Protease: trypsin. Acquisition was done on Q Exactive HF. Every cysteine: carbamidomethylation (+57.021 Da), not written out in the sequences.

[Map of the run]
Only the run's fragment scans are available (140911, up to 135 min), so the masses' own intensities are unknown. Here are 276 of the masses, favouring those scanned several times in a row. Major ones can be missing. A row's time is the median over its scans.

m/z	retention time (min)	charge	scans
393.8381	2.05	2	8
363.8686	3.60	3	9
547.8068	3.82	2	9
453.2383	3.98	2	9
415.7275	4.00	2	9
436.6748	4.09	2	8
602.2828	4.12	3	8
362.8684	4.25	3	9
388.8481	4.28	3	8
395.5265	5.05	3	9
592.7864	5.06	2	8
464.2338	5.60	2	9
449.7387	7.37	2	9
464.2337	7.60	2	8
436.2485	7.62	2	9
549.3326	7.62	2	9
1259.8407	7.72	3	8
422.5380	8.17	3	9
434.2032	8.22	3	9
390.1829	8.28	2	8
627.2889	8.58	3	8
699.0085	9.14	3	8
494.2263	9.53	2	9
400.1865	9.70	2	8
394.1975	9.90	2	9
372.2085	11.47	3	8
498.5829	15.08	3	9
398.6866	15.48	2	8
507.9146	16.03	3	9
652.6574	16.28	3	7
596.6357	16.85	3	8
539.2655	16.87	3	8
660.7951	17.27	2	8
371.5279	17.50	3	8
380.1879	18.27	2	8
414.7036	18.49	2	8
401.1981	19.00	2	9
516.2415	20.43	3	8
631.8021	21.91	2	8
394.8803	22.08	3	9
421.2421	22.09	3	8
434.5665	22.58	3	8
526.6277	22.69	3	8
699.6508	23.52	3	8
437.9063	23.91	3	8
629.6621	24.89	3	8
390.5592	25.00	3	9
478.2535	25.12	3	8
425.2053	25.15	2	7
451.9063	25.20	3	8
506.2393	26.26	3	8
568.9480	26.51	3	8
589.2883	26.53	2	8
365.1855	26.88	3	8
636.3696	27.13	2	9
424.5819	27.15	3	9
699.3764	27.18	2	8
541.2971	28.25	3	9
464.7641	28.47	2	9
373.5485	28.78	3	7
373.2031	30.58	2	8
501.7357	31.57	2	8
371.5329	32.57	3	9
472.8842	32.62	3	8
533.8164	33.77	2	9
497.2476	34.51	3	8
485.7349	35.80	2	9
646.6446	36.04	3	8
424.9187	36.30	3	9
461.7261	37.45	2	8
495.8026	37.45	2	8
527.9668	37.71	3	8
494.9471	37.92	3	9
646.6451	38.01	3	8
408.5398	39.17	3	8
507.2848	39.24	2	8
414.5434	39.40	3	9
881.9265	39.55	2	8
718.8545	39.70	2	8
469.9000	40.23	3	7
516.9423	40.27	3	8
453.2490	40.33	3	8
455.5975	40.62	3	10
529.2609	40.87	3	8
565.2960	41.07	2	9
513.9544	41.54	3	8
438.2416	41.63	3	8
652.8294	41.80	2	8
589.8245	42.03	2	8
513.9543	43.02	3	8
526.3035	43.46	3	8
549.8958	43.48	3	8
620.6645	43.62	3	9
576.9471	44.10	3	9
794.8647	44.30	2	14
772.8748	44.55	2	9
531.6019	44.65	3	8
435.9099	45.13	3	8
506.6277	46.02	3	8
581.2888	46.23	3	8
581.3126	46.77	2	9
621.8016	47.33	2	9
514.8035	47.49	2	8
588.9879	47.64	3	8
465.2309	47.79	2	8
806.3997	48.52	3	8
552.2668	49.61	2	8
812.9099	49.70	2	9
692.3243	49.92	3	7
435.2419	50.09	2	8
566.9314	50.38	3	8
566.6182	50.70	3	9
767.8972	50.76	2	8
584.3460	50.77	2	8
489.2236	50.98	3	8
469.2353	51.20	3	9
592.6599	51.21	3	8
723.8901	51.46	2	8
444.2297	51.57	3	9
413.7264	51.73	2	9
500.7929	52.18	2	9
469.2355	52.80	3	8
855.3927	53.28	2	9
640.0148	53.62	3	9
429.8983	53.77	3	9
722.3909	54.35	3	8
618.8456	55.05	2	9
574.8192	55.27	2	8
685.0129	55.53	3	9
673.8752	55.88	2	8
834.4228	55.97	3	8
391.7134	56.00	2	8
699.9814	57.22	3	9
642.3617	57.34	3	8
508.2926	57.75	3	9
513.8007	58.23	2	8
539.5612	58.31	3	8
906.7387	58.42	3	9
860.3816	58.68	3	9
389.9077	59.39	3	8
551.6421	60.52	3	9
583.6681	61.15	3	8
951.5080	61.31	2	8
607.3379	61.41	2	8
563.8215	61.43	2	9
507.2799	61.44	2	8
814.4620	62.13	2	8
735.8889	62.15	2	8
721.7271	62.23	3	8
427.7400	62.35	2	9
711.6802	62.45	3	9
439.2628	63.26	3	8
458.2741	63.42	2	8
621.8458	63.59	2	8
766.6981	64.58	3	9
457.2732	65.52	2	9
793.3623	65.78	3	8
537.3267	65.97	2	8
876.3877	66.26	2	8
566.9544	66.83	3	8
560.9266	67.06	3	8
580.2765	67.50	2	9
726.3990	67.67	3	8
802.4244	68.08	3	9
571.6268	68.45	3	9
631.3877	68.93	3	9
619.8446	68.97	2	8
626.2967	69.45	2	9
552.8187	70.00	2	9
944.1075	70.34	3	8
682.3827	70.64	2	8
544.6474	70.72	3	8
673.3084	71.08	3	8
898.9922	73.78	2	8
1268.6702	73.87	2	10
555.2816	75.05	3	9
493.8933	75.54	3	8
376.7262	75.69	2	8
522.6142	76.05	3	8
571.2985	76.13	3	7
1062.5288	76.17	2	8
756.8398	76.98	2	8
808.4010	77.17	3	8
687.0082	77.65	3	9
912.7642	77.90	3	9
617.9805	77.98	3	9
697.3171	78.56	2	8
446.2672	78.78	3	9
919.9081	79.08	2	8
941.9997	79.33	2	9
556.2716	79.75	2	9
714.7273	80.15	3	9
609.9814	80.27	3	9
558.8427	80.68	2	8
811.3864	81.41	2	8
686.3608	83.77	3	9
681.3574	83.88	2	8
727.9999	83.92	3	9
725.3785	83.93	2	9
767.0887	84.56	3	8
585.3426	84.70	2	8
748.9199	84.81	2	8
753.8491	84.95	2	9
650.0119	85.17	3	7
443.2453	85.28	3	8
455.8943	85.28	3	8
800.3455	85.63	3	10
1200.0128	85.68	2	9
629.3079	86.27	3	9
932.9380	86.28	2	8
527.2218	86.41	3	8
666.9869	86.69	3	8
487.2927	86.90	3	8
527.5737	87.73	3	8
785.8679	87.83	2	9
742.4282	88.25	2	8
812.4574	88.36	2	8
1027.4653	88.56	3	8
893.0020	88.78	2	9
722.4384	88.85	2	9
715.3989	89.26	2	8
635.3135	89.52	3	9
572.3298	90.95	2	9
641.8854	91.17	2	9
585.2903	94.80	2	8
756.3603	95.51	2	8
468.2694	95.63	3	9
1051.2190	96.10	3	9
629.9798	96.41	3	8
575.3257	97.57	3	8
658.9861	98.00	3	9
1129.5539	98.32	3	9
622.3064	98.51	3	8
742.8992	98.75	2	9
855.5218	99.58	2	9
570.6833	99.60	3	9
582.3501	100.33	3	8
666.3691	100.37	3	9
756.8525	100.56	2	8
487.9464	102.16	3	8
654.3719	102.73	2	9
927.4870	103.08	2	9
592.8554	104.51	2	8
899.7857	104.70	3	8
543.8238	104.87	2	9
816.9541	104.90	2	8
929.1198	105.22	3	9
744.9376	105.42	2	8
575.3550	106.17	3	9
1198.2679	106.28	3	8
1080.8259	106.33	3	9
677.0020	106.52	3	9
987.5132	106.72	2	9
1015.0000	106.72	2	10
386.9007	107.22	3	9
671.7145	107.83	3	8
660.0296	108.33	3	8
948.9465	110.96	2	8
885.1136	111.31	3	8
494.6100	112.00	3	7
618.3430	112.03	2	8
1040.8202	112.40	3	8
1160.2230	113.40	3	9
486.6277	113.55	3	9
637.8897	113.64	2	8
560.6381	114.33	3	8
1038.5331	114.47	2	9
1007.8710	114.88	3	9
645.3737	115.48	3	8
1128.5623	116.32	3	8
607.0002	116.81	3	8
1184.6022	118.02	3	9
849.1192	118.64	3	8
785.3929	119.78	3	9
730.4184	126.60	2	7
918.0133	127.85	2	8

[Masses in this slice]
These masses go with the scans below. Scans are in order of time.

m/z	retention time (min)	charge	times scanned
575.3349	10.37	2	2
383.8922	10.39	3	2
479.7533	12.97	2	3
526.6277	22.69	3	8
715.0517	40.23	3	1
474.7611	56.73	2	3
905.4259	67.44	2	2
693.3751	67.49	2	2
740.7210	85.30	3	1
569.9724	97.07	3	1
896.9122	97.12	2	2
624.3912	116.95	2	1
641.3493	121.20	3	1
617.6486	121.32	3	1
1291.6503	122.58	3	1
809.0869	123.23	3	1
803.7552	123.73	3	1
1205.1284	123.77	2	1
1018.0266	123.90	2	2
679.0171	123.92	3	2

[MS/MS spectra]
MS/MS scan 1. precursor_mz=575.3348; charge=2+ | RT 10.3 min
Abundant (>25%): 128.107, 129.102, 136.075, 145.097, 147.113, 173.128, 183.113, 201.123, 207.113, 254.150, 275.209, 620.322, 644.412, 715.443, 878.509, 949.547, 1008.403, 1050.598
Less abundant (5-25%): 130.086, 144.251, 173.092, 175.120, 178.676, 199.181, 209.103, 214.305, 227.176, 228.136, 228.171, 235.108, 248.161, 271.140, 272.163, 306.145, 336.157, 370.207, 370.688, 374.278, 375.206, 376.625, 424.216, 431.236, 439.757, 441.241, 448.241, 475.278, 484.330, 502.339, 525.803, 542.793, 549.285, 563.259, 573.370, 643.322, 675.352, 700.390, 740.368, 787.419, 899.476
Ion assignments:
- y1-H2O, 129.102
- y1-NH3, 130.086
- imm. Y, 136.075
- internal-TA-CO, 145.097
- y1, 147.113
- internal-TA, 173.092
- a2, 173.128
- b2-H2O, 183.113
- b2, 201.123
- internal-AY-CO, 207.113
- internal-QV, 228.136
- internal-VK, 228.171
- internal-AY, 235.108
- b3-H2O, 254.150
- internal-AAQ, 271.140
- b3, 272.163
- y2, 275.209
- internal-AYA, 306.145
- internal-TAY, 336.157
- internal-AAQV, 370.207
- y3, 374.278
- y8 2+, 439.757
- y9 2+, 475.278
- y4, 502.339
- y10 2+, 525.803
- y5, 573.370
- y6, 644.412
- y7, 715.443
- y8, 878.509
- y9, 949.547
- y10, 1050.598
Possible identities:
1) VTAYAAAQVKK (firm)

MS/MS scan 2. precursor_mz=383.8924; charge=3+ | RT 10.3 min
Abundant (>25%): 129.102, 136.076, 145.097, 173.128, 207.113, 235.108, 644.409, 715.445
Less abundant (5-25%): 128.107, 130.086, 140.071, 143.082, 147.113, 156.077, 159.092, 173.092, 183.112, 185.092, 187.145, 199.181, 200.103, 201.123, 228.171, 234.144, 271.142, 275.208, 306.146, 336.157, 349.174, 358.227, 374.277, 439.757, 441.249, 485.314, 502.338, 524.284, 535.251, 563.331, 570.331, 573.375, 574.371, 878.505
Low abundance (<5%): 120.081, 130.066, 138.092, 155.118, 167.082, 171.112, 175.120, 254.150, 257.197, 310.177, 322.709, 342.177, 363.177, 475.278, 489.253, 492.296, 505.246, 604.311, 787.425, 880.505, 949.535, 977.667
Same neutral mass as scan 1, in a different charge state and at about the same time. Recurring here: that scan's y3, y4, y5, y6, y7, y8, y8 2+ and y9 2+.
Ion assignments:
- y1-H2O, 129.102
- y1-NH3, 130.086
- imm. Y, 136.076
- internal-AA, 143.082
- internal-TA-CO, 145.097
- y1, 147.113
- internal-TA, 173.092
- a2, 173.128
- b2-H2O, 183.112
- internal-AQ, 200.103
- b2, 201.123
- internal-AY-CO, 207.113
- internal-VK, 228.171
- internal-AY, 235.108
- b3-H2O, 254.150
- y2-H2O, 257.197
- internal-AAQ, 271.142
- y2, 275.208
- internal-AYA, 306.146
- y6 2+, 322.709
- internal-TAY, 336.157
- internal-AAAQ, 342.177
- y7 2+, 358.227
- y3, 374.277
- y8 2+, 439.757
- y9 2+, 475.278
- y4-NH3, 485.314
- y4, 502.338
- y5, 573.375
- y6, 644.409
- y7, 715.445
- y8, 878.505
Possible identities:
1) VTAYAAAQVKK (firm)

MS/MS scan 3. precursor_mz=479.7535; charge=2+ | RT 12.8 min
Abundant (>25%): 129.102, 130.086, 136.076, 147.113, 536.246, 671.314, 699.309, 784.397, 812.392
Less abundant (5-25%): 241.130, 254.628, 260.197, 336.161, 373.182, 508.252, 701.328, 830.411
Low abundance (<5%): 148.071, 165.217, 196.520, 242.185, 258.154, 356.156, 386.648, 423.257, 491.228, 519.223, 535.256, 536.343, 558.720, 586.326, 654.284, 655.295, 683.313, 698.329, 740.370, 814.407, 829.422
Ion assignments:
- y1-H2O, 129.102
- y1-NH3, 130.086
- imm. Y, 136.076
- y1, 147.113
- b2-NH3, 241.130
- y2-H2O, 242.185
- b2, 258.154
- y2, 260.197
- b3-NH3, 356.156
- b3, 373.182
- y3, 423.257
- a4, 508.252
- b4-NH3, 519.223
- b4, 536.246
- y4, 586.326
- a5, 671.314
- b5, 699.309
- a6, 784.397
- b6, 812.392
Possible identities:
1) TRDYYLK (fair)

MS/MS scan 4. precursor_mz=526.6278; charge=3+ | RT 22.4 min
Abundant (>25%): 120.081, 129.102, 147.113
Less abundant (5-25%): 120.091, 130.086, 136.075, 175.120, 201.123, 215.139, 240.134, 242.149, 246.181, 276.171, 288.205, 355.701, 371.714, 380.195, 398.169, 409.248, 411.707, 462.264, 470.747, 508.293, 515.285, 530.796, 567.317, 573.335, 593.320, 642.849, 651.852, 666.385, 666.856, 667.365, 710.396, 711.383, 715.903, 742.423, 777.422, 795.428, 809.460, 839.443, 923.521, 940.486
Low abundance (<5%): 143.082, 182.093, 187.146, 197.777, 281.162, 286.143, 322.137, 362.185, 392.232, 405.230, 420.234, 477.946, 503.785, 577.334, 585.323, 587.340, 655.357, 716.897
Ion assignments:
- imm. F, 120.081
- y1-H2O, 129.102
- y1-NH3, 130.086
- imm. Y, 136.075
- y1, 147.113
- y2, 246.181
- b2, 276.171
- internal-EIH-H2O, 362.185
- internal-EIH, 380.195
- b6 2+, 392.232
- y3, 409.248
- y8 2+, 462.264
- internal-KEIH, 508.293
- y9 2+, 530.796
- y5, 567.317
- b10 2+, 585.323
- y10 2+, 587.340
- y11-H2O 2+, 642.849
- y11 2+, 651.852
- b5, 655.357
- y6, 666.385
- b11 2+, 666.856
- y12 2+, 715.903
- y7-H2O, 777.422
- y7, 795.428
- y8, 923.521
Possible identities:
1) FKEIHKEVSAYVK (firm)

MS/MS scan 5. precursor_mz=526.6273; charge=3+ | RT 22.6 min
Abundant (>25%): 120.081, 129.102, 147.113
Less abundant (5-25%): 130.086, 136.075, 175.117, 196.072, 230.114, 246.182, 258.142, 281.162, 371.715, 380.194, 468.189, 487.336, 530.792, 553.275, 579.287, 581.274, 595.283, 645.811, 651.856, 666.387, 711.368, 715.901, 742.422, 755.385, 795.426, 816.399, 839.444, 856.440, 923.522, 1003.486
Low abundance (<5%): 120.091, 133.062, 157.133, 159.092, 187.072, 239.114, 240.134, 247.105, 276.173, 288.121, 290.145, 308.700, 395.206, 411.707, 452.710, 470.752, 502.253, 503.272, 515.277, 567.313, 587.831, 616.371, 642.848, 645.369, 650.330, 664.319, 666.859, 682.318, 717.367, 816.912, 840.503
The same precursor as scan 4 and at about the same time. The peaks in common include that scan's y2, y5, y6, y7, y8, y9 2+, y11 2+ and y12 2+.
Ion assignments:
- imm. F, 120.081
- y1-H2O, 129.102
- y1-NH3, 130.086
- imm. Y, 136.075
- y1, 147.113
- y2, 246.182
- b2, 276.173
- internal-EIH, 380.194
- internal-HKE, 395.206
- y9 2+, 530.792
- y5, 567.313
- y11-H2O 2+, 642.848
- y11 2+, 651.856
- y6, 666.387
- b11 2+, 666.859
- y12 2+, 715.901
- y7, 795.426
- y8, 923.522
Possible identities:
1) FKEIHKEVSAYVK (firm)

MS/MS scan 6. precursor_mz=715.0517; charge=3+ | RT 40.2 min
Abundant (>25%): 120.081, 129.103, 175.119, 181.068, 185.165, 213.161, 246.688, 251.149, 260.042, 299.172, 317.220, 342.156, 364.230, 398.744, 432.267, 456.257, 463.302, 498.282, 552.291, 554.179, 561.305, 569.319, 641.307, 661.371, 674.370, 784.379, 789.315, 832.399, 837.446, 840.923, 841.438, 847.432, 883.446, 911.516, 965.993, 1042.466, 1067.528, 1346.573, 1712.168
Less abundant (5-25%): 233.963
Ion assignments:
- y1, 175.119
- a2, 185.165
- b2, 213.161
- internal-LH, 251.149
- b4, 463.302
- y4, 561.305
- y5, 674.370
- y12 2+, 784.379
- y13-NH3 2+, 832.399
- y6, 837.446
- y13 2+, 840.923
- b14-H2O 2+, 847.432
- y15 2+, 965.993
- y8, 1067.528
Possible identities:
1) IVLHLKEDQTEYIEEKR (firm)

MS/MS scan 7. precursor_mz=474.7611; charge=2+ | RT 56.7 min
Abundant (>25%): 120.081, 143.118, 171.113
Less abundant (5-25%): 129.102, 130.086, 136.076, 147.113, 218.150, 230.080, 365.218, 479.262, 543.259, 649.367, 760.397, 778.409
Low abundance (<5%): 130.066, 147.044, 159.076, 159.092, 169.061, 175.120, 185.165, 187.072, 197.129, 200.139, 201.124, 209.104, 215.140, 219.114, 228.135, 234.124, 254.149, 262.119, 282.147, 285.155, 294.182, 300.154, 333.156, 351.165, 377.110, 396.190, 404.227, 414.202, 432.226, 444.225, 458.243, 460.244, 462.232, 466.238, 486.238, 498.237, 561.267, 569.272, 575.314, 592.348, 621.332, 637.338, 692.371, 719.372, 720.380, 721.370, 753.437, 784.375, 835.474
Ion assignments:
- imm. F, 120.081
- y1-H2O, 129.102
- y1-NH3, 130.086
- a2, 143.118
- y1, 147.113
- internal-EG-CO, 159.076
- internal-EG-H2O, 169.061
- b2, 171.113
- internal-EG, 187.072
- y2-H2O, 200.139
- y2-NH3, 201.124
- y2, 218.150
- internal-FA, 219.114
- internal-LN, 228.135
- internal-NF-CO, 234.124
- internal-NF, 262.119
- b3-H2O, 282.147
- internal-GLN, 285.155
- b3, 300.154
- internal-NFA, 333.156
- y3, 365.218
- internal-GLNF, 432.226
- y4-NH3, 462.232
- y4, 479.262
- y5-NH3, 575.314
- y5, 592.348
- y6, 649.367
- y7-H2O, 760.397
- y7, 778.409
Possible identities:
1) GLEGLNFAK (firm)

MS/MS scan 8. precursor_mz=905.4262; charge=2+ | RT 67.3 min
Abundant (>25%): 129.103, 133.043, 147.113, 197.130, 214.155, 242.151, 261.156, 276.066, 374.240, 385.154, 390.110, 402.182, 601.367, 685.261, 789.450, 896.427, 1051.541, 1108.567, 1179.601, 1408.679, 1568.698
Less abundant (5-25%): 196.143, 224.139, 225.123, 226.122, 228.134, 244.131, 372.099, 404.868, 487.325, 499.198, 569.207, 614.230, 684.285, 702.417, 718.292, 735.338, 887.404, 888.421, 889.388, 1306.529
Ion assignments:
- y1-H2O, 129.103
- imm. C(cam), 133.043
- y1, 147.113
- a2, 214.155
- b2-H2O, 224.139
- b2-NH3, 225.123
- internal-NI, 228.134
- b2, 242.151
- y2-NH3, 244.131
- y2, 261.156
- internal-CD, 276.066
- y3, 374.240
- b3-NH3, 385.154
- internal-CDN, 390.110
- b3, 402.182
- y4, 487.325
- b4-H2O, 499.198
- y5, 601.367
- b5-NH3, 614.230
- b6-H2O, 684.285
- b6-NH3, 685.261
- y6, 702.417
- y7, 789.450
- prec-H2O 2+, 896.427
- y9, 1051.541
- y10, 1108.567
- y11, 1179.601
- y13, 1408.679
- y14, 1568.698
Possible identities:
1) QLCDNAGFDSTNILNK (firm)

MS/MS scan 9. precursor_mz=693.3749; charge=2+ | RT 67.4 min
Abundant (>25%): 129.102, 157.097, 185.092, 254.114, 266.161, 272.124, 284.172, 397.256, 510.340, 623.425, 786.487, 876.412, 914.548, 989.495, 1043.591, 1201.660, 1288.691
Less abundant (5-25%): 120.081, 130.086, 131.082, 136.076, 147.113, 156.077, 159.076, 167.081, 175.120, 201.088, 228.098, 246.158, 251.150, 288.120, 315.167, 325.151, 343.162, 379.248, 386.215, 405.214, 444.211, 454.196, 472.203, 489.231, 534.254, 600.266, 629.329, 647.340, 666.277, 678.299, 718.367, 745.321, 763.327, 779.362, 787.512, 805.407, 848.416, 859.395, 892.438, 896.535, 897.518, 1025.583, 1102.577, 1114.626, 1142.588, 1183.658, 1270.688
Ion assignments:
- y1-H2O, 129.102
- y1-NH3, 130.086
- internal-SA-CO, 131.082
- imm. Y, 136.076
- y1, 147.113
- a2, 157.097
- internal-SA, 159.076
- b2-H2O, 167.081
- b2, 185.092
- internal-AE, 201.088
- internal-IH, 251.150
- b3-H2O, 254.114
- y2-H2O, 266.161
- b3, 272.124
- y2, 284.172
- internal-SAE, 288.120
- a4, 315.167
- b4-H2O, 325.151
- b4, 343.162
- y3-H2O, 379.248
- y3, 397.256
- internal-QYL, 405.214
- a5, 444.211
- b5-H2O, 454.196
- b5, 472.203
- y4, 510.340
- internal-EQYL, 534.254
- b6, 600.266
- y5, 623.425
- b7-H2O, 745.321
- b7, 763.327
- y6, 786.487
- a8, 848.416
- b8, 876.412
- y7-NH3, 897.518
- y7, 914.548
- b9, 989.495
- y8-H2O, 1025.583
- y8, 1043.591
- b10, 1102.577
- y9, 1114.626
- y10-H2O, 1183.658
- y10, 1201.660
- y11-H2O, 1270.688
- y11, 1288.691
Possible identities:
1) PSSAEQYLIIHK (firm)

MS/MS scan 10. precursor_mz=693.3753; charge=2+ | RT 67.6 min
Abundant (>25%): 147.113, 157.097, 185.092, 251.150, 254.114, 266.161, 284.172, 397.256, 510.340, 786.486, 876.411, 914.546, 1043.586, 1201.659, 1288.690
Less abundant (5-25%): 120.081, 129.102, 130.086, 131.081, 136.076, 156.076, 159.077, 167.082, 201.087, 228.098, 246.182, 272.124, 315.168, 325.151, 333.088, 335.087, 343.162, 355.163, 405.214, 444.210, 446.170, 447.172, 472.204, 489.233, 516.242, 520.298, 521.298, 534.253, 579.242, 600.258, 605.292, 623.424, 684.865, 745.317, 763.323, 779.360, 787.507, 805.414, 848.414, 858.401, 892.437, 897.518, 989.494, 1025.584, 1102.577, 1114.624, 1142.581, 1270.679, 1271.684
Same precursor as scan 9 and at about the same time. Recurring here: scan 9's y4, y5, y6, y7, y8, y9, y10 and y11.
Ion assignments:
- y1-H2O, 129.102
- y1-NH3, 130.086
- internal-SA-CO, 131.081
- imm. Y, 136.076
- y1, 147.113
- a2, 157.097
- internal-SA, 159.077
- b2-H2O, 167.082
- b2, 185.092
- internal-AE, 201.087
- internal-IH, 251.150
- b3-H2O, 254.114
- y2-H2O, 266.161
- b3, 272.124
- y2, 284.172
- a4, 315.168
- b4-H2O, 325.151
- b4, 343.162
- y3, 397.256
- internal-QYL, 405.214
- a5, 444.210
- b5, 472.204
- y4, 510.340
- internal-EQYL, 534.253
- b6, 600.258
- y5, 623.424
- prec-NH3 2+, 684.865
- b7-H2O, 745.317
- b7, 763.323
- y6, 786.486
- a8, 848.414
- b8-H2O, 858.401
- b8, 876.411
- y7-NH3, 897.518
- y7, 914.546
- b9, 989.494
- y8-H2O, 1025.584
- y8, 1043.586
- b10, 1102.577
- y9, 1114.624
- y10, 1201.659
- y11-H2O, 1270.679
- y11-H2O isotope, 1271.684
- y11, 1288.690
Possible identities:
1) PSSAEQYLIIHK (firm)

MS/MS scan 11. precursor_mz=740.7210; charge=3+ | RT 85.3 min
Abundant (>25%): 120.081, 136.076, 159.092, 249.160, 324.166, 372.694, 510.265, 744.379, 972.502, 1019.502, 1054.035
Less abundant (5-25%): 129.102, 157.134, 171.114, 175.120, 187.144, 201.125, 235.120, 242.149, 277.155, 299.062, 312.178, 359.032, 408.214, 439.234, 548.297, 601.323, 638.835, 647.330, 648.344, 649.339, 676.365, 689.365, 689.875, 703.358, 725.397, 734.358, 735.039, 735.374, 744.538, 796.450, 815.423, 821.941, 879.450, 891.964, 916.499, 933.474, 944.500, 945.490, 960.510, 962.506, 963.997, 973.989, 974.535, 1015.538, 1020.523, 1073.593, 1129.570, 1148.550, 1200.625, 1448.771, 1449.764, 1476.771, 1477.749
Ion assignments:
- imm. F, 120.081
- imm. Y, 136.076
- imm. W, 159.092
- y1, 175.120
- internal-PH, 235.120
- a2, 249.160
- b2, 277.155
- y5 2+, 324.166
- y6 2+, 372.694
- y7 2+, 408.214
- y4, 510.265
- b9 2+, 601.323
- y5, 647.330
- b11 2+, 703.358
- prec-NH3 3+, 735.039
- prec-NH3 3+ isotope, 735.374
- y6, 744.379
- y7, 815.423
- y14 2+, 821.941
- y15 2+, 879.450
- b7, 916.499
- b16-NH3 2+, 933.474
- y16-NH3 2+, 963.997
- y16 2+, 972.502
- y9, 1019.502
- y17 2+, 1054.035
- y10, 1148.550
- a12, 1448.771
- a12 isotope, 1449.764
- b12, 1476.771
Possible identities:
1) LYWDKPIREGFAPHTAYR (good)

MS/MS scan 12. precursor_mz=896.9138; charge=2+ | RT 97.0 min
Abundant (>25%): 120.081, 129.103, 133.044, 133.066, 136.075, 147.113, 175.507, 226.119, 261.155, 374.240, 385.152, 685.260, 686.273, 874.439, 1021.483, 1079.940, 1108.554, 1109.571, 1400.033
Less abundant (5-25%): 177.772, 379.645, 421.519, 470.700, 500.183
Compared with scan 8, the neutral mass is about 17.02 Da lighter. Shared peaks include scan 8's y1, y2, y3 and y10. Shifted by that mass: that scan's b3 to 385.152.
Ion assignments:
- imm. F, 120.081
- y1-H2O, 129.103
- imm. C(cam), 133.044
- y1, 147.113
- y2, 261.155
- y3, 374.240
- b3, 385.152
- b4, 500.183
- b6, 685.260
- y10, 1108.554
Possible identities:
1) (pyro)-QLCDNAGFDSTNILNK (good)

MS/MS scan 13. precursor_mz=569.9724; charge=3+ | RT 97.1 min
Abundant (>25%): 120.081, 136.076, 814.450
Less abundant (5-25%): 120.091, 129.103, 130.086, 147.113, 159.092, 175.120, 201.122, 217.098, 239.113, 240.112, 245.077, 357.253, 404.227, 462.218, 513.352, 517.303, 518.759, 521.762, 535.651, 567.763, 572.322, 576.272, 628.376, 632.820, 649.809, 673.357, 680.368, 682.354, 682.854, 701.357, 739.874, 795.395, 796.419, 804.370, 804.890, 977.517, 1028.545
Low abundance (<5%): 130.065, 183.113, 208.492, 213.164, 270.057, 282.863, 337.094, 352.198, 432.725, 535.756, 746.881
Ion assignments:
- imm. Y, 136.076
- y1, 175.120
- y4, 404.227
- y5, 517.303
- b5, 572.322
- y12-H2O 2+, 673.357
- y6, 680.368
- y12 2+, 682.354
- y12 2+ isotope, 682.854
- b6, 701.357
- y7, 795.395
- b7-H2O, 796.419
- b7, 814.450
- b9, 1028.545
Possible identities:
1) RSTLNELVDYITAGR (firm)

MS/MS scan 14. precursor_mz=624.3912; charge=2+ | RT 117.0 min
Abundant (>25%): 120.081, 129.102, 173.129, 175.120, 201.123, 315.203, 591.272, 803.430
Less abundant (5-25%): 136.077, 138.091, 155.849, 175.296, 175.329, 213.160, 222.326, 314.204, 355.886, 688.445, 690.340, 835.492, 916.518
Ion assignments:
- imm. F, 120.081
- y1-H2O, 129.102
- a2, 173.129
- b2, 201.123
- internal-VI, 213.160
- b3, 314.204
- y3, 315.203
- y6, 688.445
- y7, 835.492
Possible identities:
1) TVIVFIIFPAK (firm)

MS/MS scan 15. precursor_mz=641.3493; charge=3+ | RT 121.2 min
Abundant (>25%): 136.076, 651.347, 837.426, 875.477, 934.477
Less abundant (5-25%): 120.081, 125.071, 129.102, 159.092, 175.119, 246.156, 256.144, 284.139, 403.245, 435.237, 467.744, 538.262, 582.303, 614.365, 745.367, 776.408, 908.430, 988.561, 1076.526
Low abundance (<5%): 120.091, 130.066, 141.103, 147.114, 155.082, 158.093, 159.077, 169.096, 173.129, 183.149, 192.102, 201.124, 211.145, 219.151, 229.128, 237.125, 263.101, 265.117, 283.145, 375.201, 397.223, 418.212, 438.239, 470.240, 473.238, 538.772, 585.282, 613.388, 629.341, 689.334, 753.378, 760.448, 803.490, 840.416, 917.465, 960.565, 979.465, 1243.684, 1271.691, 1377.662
Ion assignments:
- imm. F, 120.081
- imm. Y, 136.076
- y1-NH3, 158.093
- imm. W, 159.092
- y1, 175.119
- internal-PL-CO, 183.149
- internal-PL, 211.145
- a2, 219.151
- y2-NH3, 229.128
- y2, 246.156
- internal-PW-CO, 256.144
- internal-FD, 263.101
- internal-PW, 284.139
- y3, 375.201
- internal-IPW, 397.223
- b3, 403.245
- b7 2+, 438.239
- y7 2+, 467.744
- internal-PLFD, 473.238
- y4, 538.262
- b5, 613.388
- y5, 651.347
- internal-PWLYE, 689.334
- b6, 760.448
- y6, 837.426
- b7, 875.477
- y7, 934.477
- a8, 960.565
- b8, 988.561
- b10, 1271.691
Possible identities:
1) VFRPLFDIPWLYEAR (firm)

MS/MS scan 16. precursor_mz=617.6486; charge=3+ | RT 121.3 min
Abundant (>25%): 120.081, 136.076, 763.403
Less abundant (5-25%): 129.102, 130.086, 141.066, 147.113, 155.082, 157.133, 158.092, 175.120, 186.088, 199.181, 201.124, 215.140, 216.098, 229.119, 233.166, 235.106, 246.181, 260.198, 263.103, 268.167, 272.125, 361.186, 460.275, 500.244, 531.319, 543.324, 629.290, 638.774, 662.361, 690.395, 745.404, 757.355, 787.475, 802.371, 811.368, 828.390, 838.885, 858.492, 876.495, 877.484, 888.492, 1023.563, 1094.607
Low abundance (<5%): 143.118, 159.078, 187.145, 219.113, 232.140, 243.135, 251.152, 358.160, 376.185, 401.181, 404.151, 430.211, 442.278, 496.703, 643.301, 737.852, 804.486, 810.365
Ion assignments:
- imm. F, 120.081
- y1-H2O, 129.102
- y1-NH3, 130.086
- y1, 147.113
- a2, 158.092
- b2, 186.088
- internal-LT-CO, 187.145
- internal-VE-CO, 201.124
- internal-LT, 215.140
- internal-TN, 216.098
- internal-AF, 219.113
- internal-VE, 229.119
- internal-EI, 243.135
- y2, 260.198
- internal-AAE, 272.125
- b4, 401.181
- y4, 460.275
- b5, 500.244
- y5, 531.319
- b6, 629.290
- y6, 662.361
- y7-H2O, 745.404
- b7, 757.355
- y7, 763.403
- b8-H2O, 810.365
- b8-NH3, 811.368
- b8, 828.390
- y8-H2O, 858.492
- y8, 876.495
- y9, 1023.563
- y10, 1094.607
Possible identities:
1) NATNVEQAFLTMAAEIK (firm)

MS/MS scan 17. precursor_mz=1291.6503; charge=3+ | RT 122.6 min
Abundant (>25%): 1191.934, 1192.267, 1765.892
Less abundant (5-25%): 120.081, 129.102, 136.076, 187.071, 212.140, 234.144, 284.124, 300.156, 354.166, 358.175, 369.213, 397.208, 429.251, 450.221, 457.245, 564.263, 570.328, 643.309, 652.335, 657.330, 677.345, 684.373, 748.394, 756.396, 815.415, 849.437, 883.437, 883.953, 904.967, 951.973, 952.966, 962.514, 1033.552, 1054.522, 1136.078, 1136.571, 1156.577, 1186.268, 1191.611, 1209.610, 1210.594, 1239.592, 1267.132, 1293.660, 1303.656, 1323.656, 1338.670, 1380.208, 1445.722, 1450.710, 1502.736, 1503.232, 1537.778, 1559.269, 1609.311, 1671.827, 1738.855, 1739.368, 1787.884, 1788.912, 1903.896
Ion assignments:
- imm. F, 120.081
- y1-H2O, 129.102
- imm. Y, 136.076
- b2, 187.071
- y2, 234.144
- b3, 300.156
- internal-PPY, 358.175
- a4, 369.213
- b4, 397.208
- y4, 450.221
- internal-PPYV, 457.245
- y5, 564.263
- internal-PPYVL, 570.328
- b6, 657.330
- y6, 677.345
- internal-PPYVLN, 684.373
- y7, 748.394
- b7, 756.396
- y8, 849.437
- y17 2+, 883.437
- y18 2+, 951.973
- y9, 962.514
- y10, 1033.552
- b19 2+, 1054.522
- y22 2+, 1136.078
- y22 2+ isotope, 1136.571
- y12, 1191.611
- y33 3+, 1191.934
- y33 3+ isotope, 1192.267
- y23 2+, 1209.610
- b11-NH3, 1210.594
- y25 2+, 1323.656
- y13, 1338.670
- y26 2+, 1380.208
- y27 2+, 1445.722
- y28 2+, 1502.736
- y28 2+ isotope, 1503.232
- y15, 1537.778
- y29 2+, 1559.269
- y32 2+, 1738.855
- y32 2+ isotope, 1739.368
- y17, 1765.892
Possible identities:
1) ADLPPYVLNMLNNFPSALHPMAQFSAAITALNSESK (firm)

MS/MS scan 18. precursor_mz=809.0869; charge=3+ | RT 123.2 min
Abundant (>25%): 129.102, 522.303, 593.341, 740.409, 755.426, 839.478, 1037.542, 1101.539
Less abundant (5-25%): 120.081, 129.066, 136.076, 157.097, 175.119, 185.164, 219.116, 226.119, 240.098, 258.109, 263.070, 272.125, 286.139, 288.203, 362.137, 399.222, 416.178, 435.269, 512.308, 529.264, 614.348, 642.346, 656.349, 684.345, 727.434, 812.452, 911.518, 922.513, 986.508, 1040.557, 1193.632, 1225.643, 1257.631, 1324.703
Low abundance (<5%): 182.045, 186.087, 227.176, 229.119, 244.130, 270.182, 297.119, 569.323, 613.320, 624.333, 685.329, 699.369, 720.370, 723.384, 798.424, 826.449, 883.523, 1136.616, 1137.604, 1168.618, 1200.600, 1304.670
Ion assignments:
- imm. F, 120.081
- internal-GV-CO, 129.102
- internal-GV, 157.097
- y1, 175.119
- internal-QG, 186.087
- b2-H2O, 226.119
- internal-LL, 227.176
- internal-DL, 229.119
- internal-EQ-H2O, 240.098
- b2, 244.130
- internal-EQ, 258.109
- internal-DM(ox), 263.070
- internal-LGV, 270.182
- internal-GVD, 272.125
- internal-GDL, 286.139
- y2, 288.203
- internal-VDM(ox), 362.137
- internal-GDLL, 399.222
- b4, 416.178
- y3, 435.269
- y4, 522.303
- b5, 529.264
- y5, 593.341
- b12 2+, 613.320
- a6, 614.348
- b6-H2O, 624.333
- b6, 642.346
- y12-H2O 2+, 684.345
- b14 2+, 720.370
- y6-NH3, 723.384
- a7, 727.434
- y6, 740.409
- b7, 755.426
- b8, 812.452
- y7, 839.478
- a9, 883.523
- b9, 911.518
- y8-CH4SO, 922.513
- y8, 986.508
- y9-CH4SO, 1037.542
- b10, 1040.557
- y9, 1101.539
- y10-CH4SO, 1136.616
- b11, 1168.618
- y11-CH4SO, 1193.632
- y10, 1200.600
- b12, 1225.643
- y11, 1257.631
- b13, 1324.703
Possible identities:
1) DKGDLLLGVEQGVDM(ox)VFASFIR (firm)

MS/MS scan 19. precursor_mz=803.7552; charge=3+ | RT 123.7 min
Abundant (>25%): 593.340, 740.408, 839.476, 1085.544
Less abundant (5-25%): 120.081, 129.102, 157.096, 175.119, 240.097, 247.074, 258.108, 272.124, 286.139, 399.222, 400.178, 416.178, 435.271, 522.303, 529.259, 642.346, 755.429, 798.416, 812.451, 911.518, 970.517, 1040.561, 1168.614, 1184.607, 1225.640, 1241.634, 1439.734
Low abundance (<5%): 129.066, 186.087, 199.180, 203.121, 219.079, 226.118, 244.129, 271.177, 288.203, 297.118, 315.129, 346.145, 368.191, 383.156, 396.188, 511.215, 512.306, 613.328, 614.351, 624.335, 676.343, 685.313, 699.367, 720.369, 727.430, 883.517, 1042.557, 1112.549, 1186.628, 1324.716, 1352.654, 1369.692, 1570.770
Compared with scan 18, this peptide measures about 16.00 Da lighter. Shared peaks include scan 18's b14 2+, y1, y2, y3, y4, y5, y6 and y7. Moved by the same mass: that scan's y8 to 970.517, y9 to 1085.544, y10 to 1184.607, y11 to 1241.634.
Ion assignments:
- imm. F, 120.081
- internal-GV-CO, 129.102
- internal-GV, 157.096
- y1, 175.119
- internal-QG, 186.087
- internal-DM-CO, 219.079
- b2-H2O, 226.118
- internal-EQ-H2O, 240.097
- b2, 244.129
- internal-DM, 247.074
- internal-EQ, 258.108
- y2-NH3, 271.177
- internal-GVD, 272.124
- internal-GDL, 286.139
- y2, 288.203
- internal-EQG-H2O, 297.118
- internal-EQG, 315.129
- internal-VDM, 346.145
- internal-GDLL, 399.222
- b4, 416.178
- y3, 435.271
- y4, 522.303
- b5, 529.259
- y5, 593.340
- b12 2+, 613.328
- a6, 614.351
- b6-H2O, 624.335
- b6, 642.346
- y12-H2O 2+, 676.343
- b14 2+, 720.369
- a7, 727.430
- y6, 740.408
- b7, 755.429
- b8, 812.451
- y7, 839.476
- b9, 911.518
- y8, 970.517
- b10, 1040.561
- y9, 1085.544
- b11, 1168.614
- y10, 1184.607
- b12, 1225.640
- y11, 1241.634
- b13, 1324.716
- y12-NH3, 1352.654
- y12, 1369.692
- b14, 1439.734
- b15, 1570.770
Possible identities:
1) DKGDLLLGVEQGVDMVFASFIR (firm)

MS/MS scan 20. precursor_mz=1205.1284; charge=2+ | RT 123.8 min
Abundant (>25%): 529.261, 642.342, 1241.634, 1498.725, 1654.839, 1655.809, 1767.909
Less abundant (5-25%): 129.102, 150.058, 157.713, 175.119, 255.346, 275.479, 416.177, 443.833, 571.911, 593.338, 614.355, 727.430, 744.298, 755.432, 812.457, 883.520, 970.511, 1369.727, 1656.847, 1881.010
Same neutral mass as scan 19, at another charge and at about the same time. Shared peaks include scan 19's b5, b6, b7, b8, y1, y5, y8 and y11.
Ion assignments:
- y1, 175.119
- b4, 416.177
- b5, 529.261
- y5, 593.338
- a6, 614.355
- b6, 642.342
- a7, 727.430
- b7, 755.432
- b8, 812.457
- y8, 970.511
- y11, 1241.634
- y13, 1498.725
- y15, 1654.839
- y16, 1767.909
- y17, 1881.010
Possible identities:
1) DKGDLLLGVEQGVDMVFASFIR (good)

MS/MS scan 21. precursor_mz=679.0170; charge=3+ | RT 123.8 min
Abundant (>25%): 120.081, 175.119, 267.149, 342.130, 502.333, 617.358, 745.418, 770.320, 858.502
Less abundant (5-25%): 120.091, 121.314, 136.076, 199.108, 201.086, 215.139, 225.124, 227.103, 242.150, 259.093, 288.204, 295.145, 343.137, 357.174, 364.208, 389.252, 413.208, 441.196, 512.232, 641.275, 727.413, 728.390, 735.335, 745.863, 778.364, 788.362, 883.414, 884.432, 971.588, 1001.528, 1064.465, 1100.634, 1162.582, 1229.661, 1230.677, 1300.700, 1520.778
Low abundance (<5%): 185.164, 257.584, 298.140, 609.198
Ion assignments:
- imm. F, 120.081
- y1, 175.119
- internal-PE-CO, 199.108
- internal-AE, 201.086
- internal-IT, 215.139
- internal-PE, 227.103
- internal-IQ, 242.150
- internal-EE, 259.093
- a2, 267.149
- y2, 288.204
- b2, 295.145
- internal-PED, 342.130
- internal-IQD, 357.174
- a3, 364.208
- y3, 389.252
- internal-PEDV, 441.196
- y4, 502.333
- internal-PEDVA, 512.232
- y5, 617.358
- internal-PEDVAE, 641.275
- y6-H2O, 727.413
- y6-NH3, 728.390
- b6, 735.335
- y6, 745.418
- b7-H2O, 788.362
- y7, 858.502
- y8, 971.588
- b9, 1064.465
- y9, 1100.634
- y10, 1229.661
- y11, 1300.700
Possible identities:
1) FFPEDVAEEIIQDITLR (firm)

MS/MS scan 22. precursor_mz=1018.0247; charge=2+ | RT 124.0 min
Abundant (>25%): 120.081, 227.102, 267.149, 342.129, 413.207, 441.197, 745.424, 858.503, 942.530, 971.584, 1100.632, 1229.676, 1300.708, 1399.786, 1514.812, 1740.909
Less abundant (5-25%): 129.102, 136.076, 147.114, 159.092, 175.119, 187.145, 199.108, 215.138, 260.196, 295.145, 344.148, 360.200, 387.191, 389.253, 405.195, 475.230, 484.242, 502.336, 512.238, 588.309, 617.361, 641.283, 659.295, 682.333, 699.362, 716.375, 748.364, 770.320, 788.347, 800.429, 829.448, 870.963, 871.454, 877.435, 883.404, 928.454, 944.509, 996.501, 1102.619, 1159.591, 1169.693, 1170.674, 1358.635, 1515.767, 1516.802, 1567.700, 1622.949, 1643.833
Same neutral mass as scan 21, in a different charge state and at about the same time. Shared peaks include that scan's y4, y5, y6, y7, y8, y9, y10 and y11.
Ion assignments:
- imm. F, 120.081
- y1, 175.119
- internal-IT-CO, 187.145
- internal-PE-CO, 199.108
- internal-IT, 215.138
- internal-PE, 227.102
- a2, 267.149
- b2, 295.145
- internal-PED, 342.129
- internal-EDV, 344.148
- y3, 389.253
- internal-PEDV, 441.197
- y4, 502.336
- internal-PEDVA, 512.238
- y5, 617.361
- internal-PEDVAE, 641.283
- y6, 745.424
- y7, 858.503
- y15 2+, 870.963
- y8, 971.584
- y9, 1100.632
- y10, 1229.676
- y11, 1300.708
- y12, 1399.786
- y13, 1514.812
- y14, 1643.833
- y15, 1740.909
Possible identities:
1) FFPEDVAEEIIQDITLR (firm)

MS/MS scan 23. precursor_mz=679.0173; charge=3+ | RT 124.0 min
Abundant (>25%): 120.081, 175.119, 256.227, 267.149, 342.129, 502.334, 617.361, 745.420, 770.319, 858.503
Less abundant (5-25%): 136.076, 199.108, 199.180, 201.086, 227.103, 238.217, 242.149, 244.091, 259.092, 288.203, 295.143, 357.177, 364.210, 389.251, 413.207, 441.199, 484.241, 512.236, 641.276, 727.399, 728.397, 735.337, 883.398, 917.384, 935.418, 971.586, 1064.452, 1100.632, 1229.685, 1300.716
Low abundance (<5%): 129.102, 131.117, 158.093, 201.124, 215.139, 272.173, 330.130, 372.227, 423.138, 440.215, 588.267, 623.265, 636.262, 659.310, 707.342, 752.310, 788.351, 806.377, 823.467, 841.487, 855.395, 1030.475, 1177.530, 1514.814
The same precursor as scan 21 and at about the same time. The peaks in common include that scan's y4, y5, y6, y7, y8, y9, y10 and y11.
Ion assignments:
- imm. F, 120.081
- y1-NH3, 158.093
- y1, 175.119
- internal-PE-CO, 199.108
- internal-AE, 201.086
- internal-IT, 215.139
- internal-PE, 227.103
- internal-IQ, 242.149
- internal-QD, 244.091
- internal-EE, 259.092
- a2, 267.149
- y2, 288.203
- b2, 295.143
- internal-AEE, 330.130
- internal-PED, 342.129
- internal-IQD, 357.177
- y6-H2O 2+, 364.210
- y3-NH3, 372.227
- y3, 389.251
- internal-PEDV, 441.199
- y4, 502.334
- internal-PEDVA, 512.236
- y5, 617.361
- b5, 636.262
- internal-PEDVAE, 641.276
- a6, 707.342
- y6-H2O, 727.399
- y6-NH3, 728.397
- b6, 735.337
- y6, 745.420
- b7-H2O, 788.351
- b7, 806.377
- y7-NH3, 841.487
- y7, 858.503
- b8, 935.418
- y8, 971.586
- b9, 1064.452
- y9, 1100.632
- b10, 1177.530
- y10, 1229.685
- y11, 1300.716
- y13, 1514.814
Possible identities:
1) FFPEDVAEEIIQDITLR (firm)

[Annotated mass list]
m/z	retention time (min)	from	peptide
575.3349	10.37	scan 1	VTAYAAAQVKK
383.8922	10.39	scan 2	VTAYAAAQVKK
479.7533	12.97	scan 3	TRDYYLK (uncertain)
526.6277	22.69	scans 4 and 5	FKEIHKEVSAYVK
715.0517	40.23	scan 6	IVLHLKEDQTEYIEEKR
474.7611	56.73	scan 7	GLEGLNFAK
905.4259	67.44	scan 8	QLCDNAGFDSTNILNK
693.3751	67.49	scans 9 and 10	PSSAEQYLIIHK
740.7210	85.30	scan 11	LYWDKPIREGFAPHTAYR
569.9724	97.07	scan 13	RSTLNELVDYITAGR
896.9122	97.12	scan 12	(pyro)-QLCDNAGFDSTNILNK
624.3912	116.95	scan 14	TVIVFIIFPAK
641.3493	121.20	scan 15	VFRPLFDIPWLYEAR
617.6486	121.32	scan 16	NATNVEQAFLTMAAEIK
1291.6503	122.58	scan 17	ADLPPYVLNMLNNFPSALHPMAQFSAAITALNSESK
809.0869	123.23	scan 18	DKGDLLLGVEQGVDM(ox)VFASFIR
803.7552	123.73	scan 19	DKGDLLLGVEQGVDMVFASFIR
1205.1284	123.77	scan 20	DKGDLLLGVEQGVDMVFASFIR
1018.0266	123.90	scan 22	FFPEDVAEEIIQDITLR
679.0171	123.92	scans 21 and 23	FFPEDVAEEIIQDITLR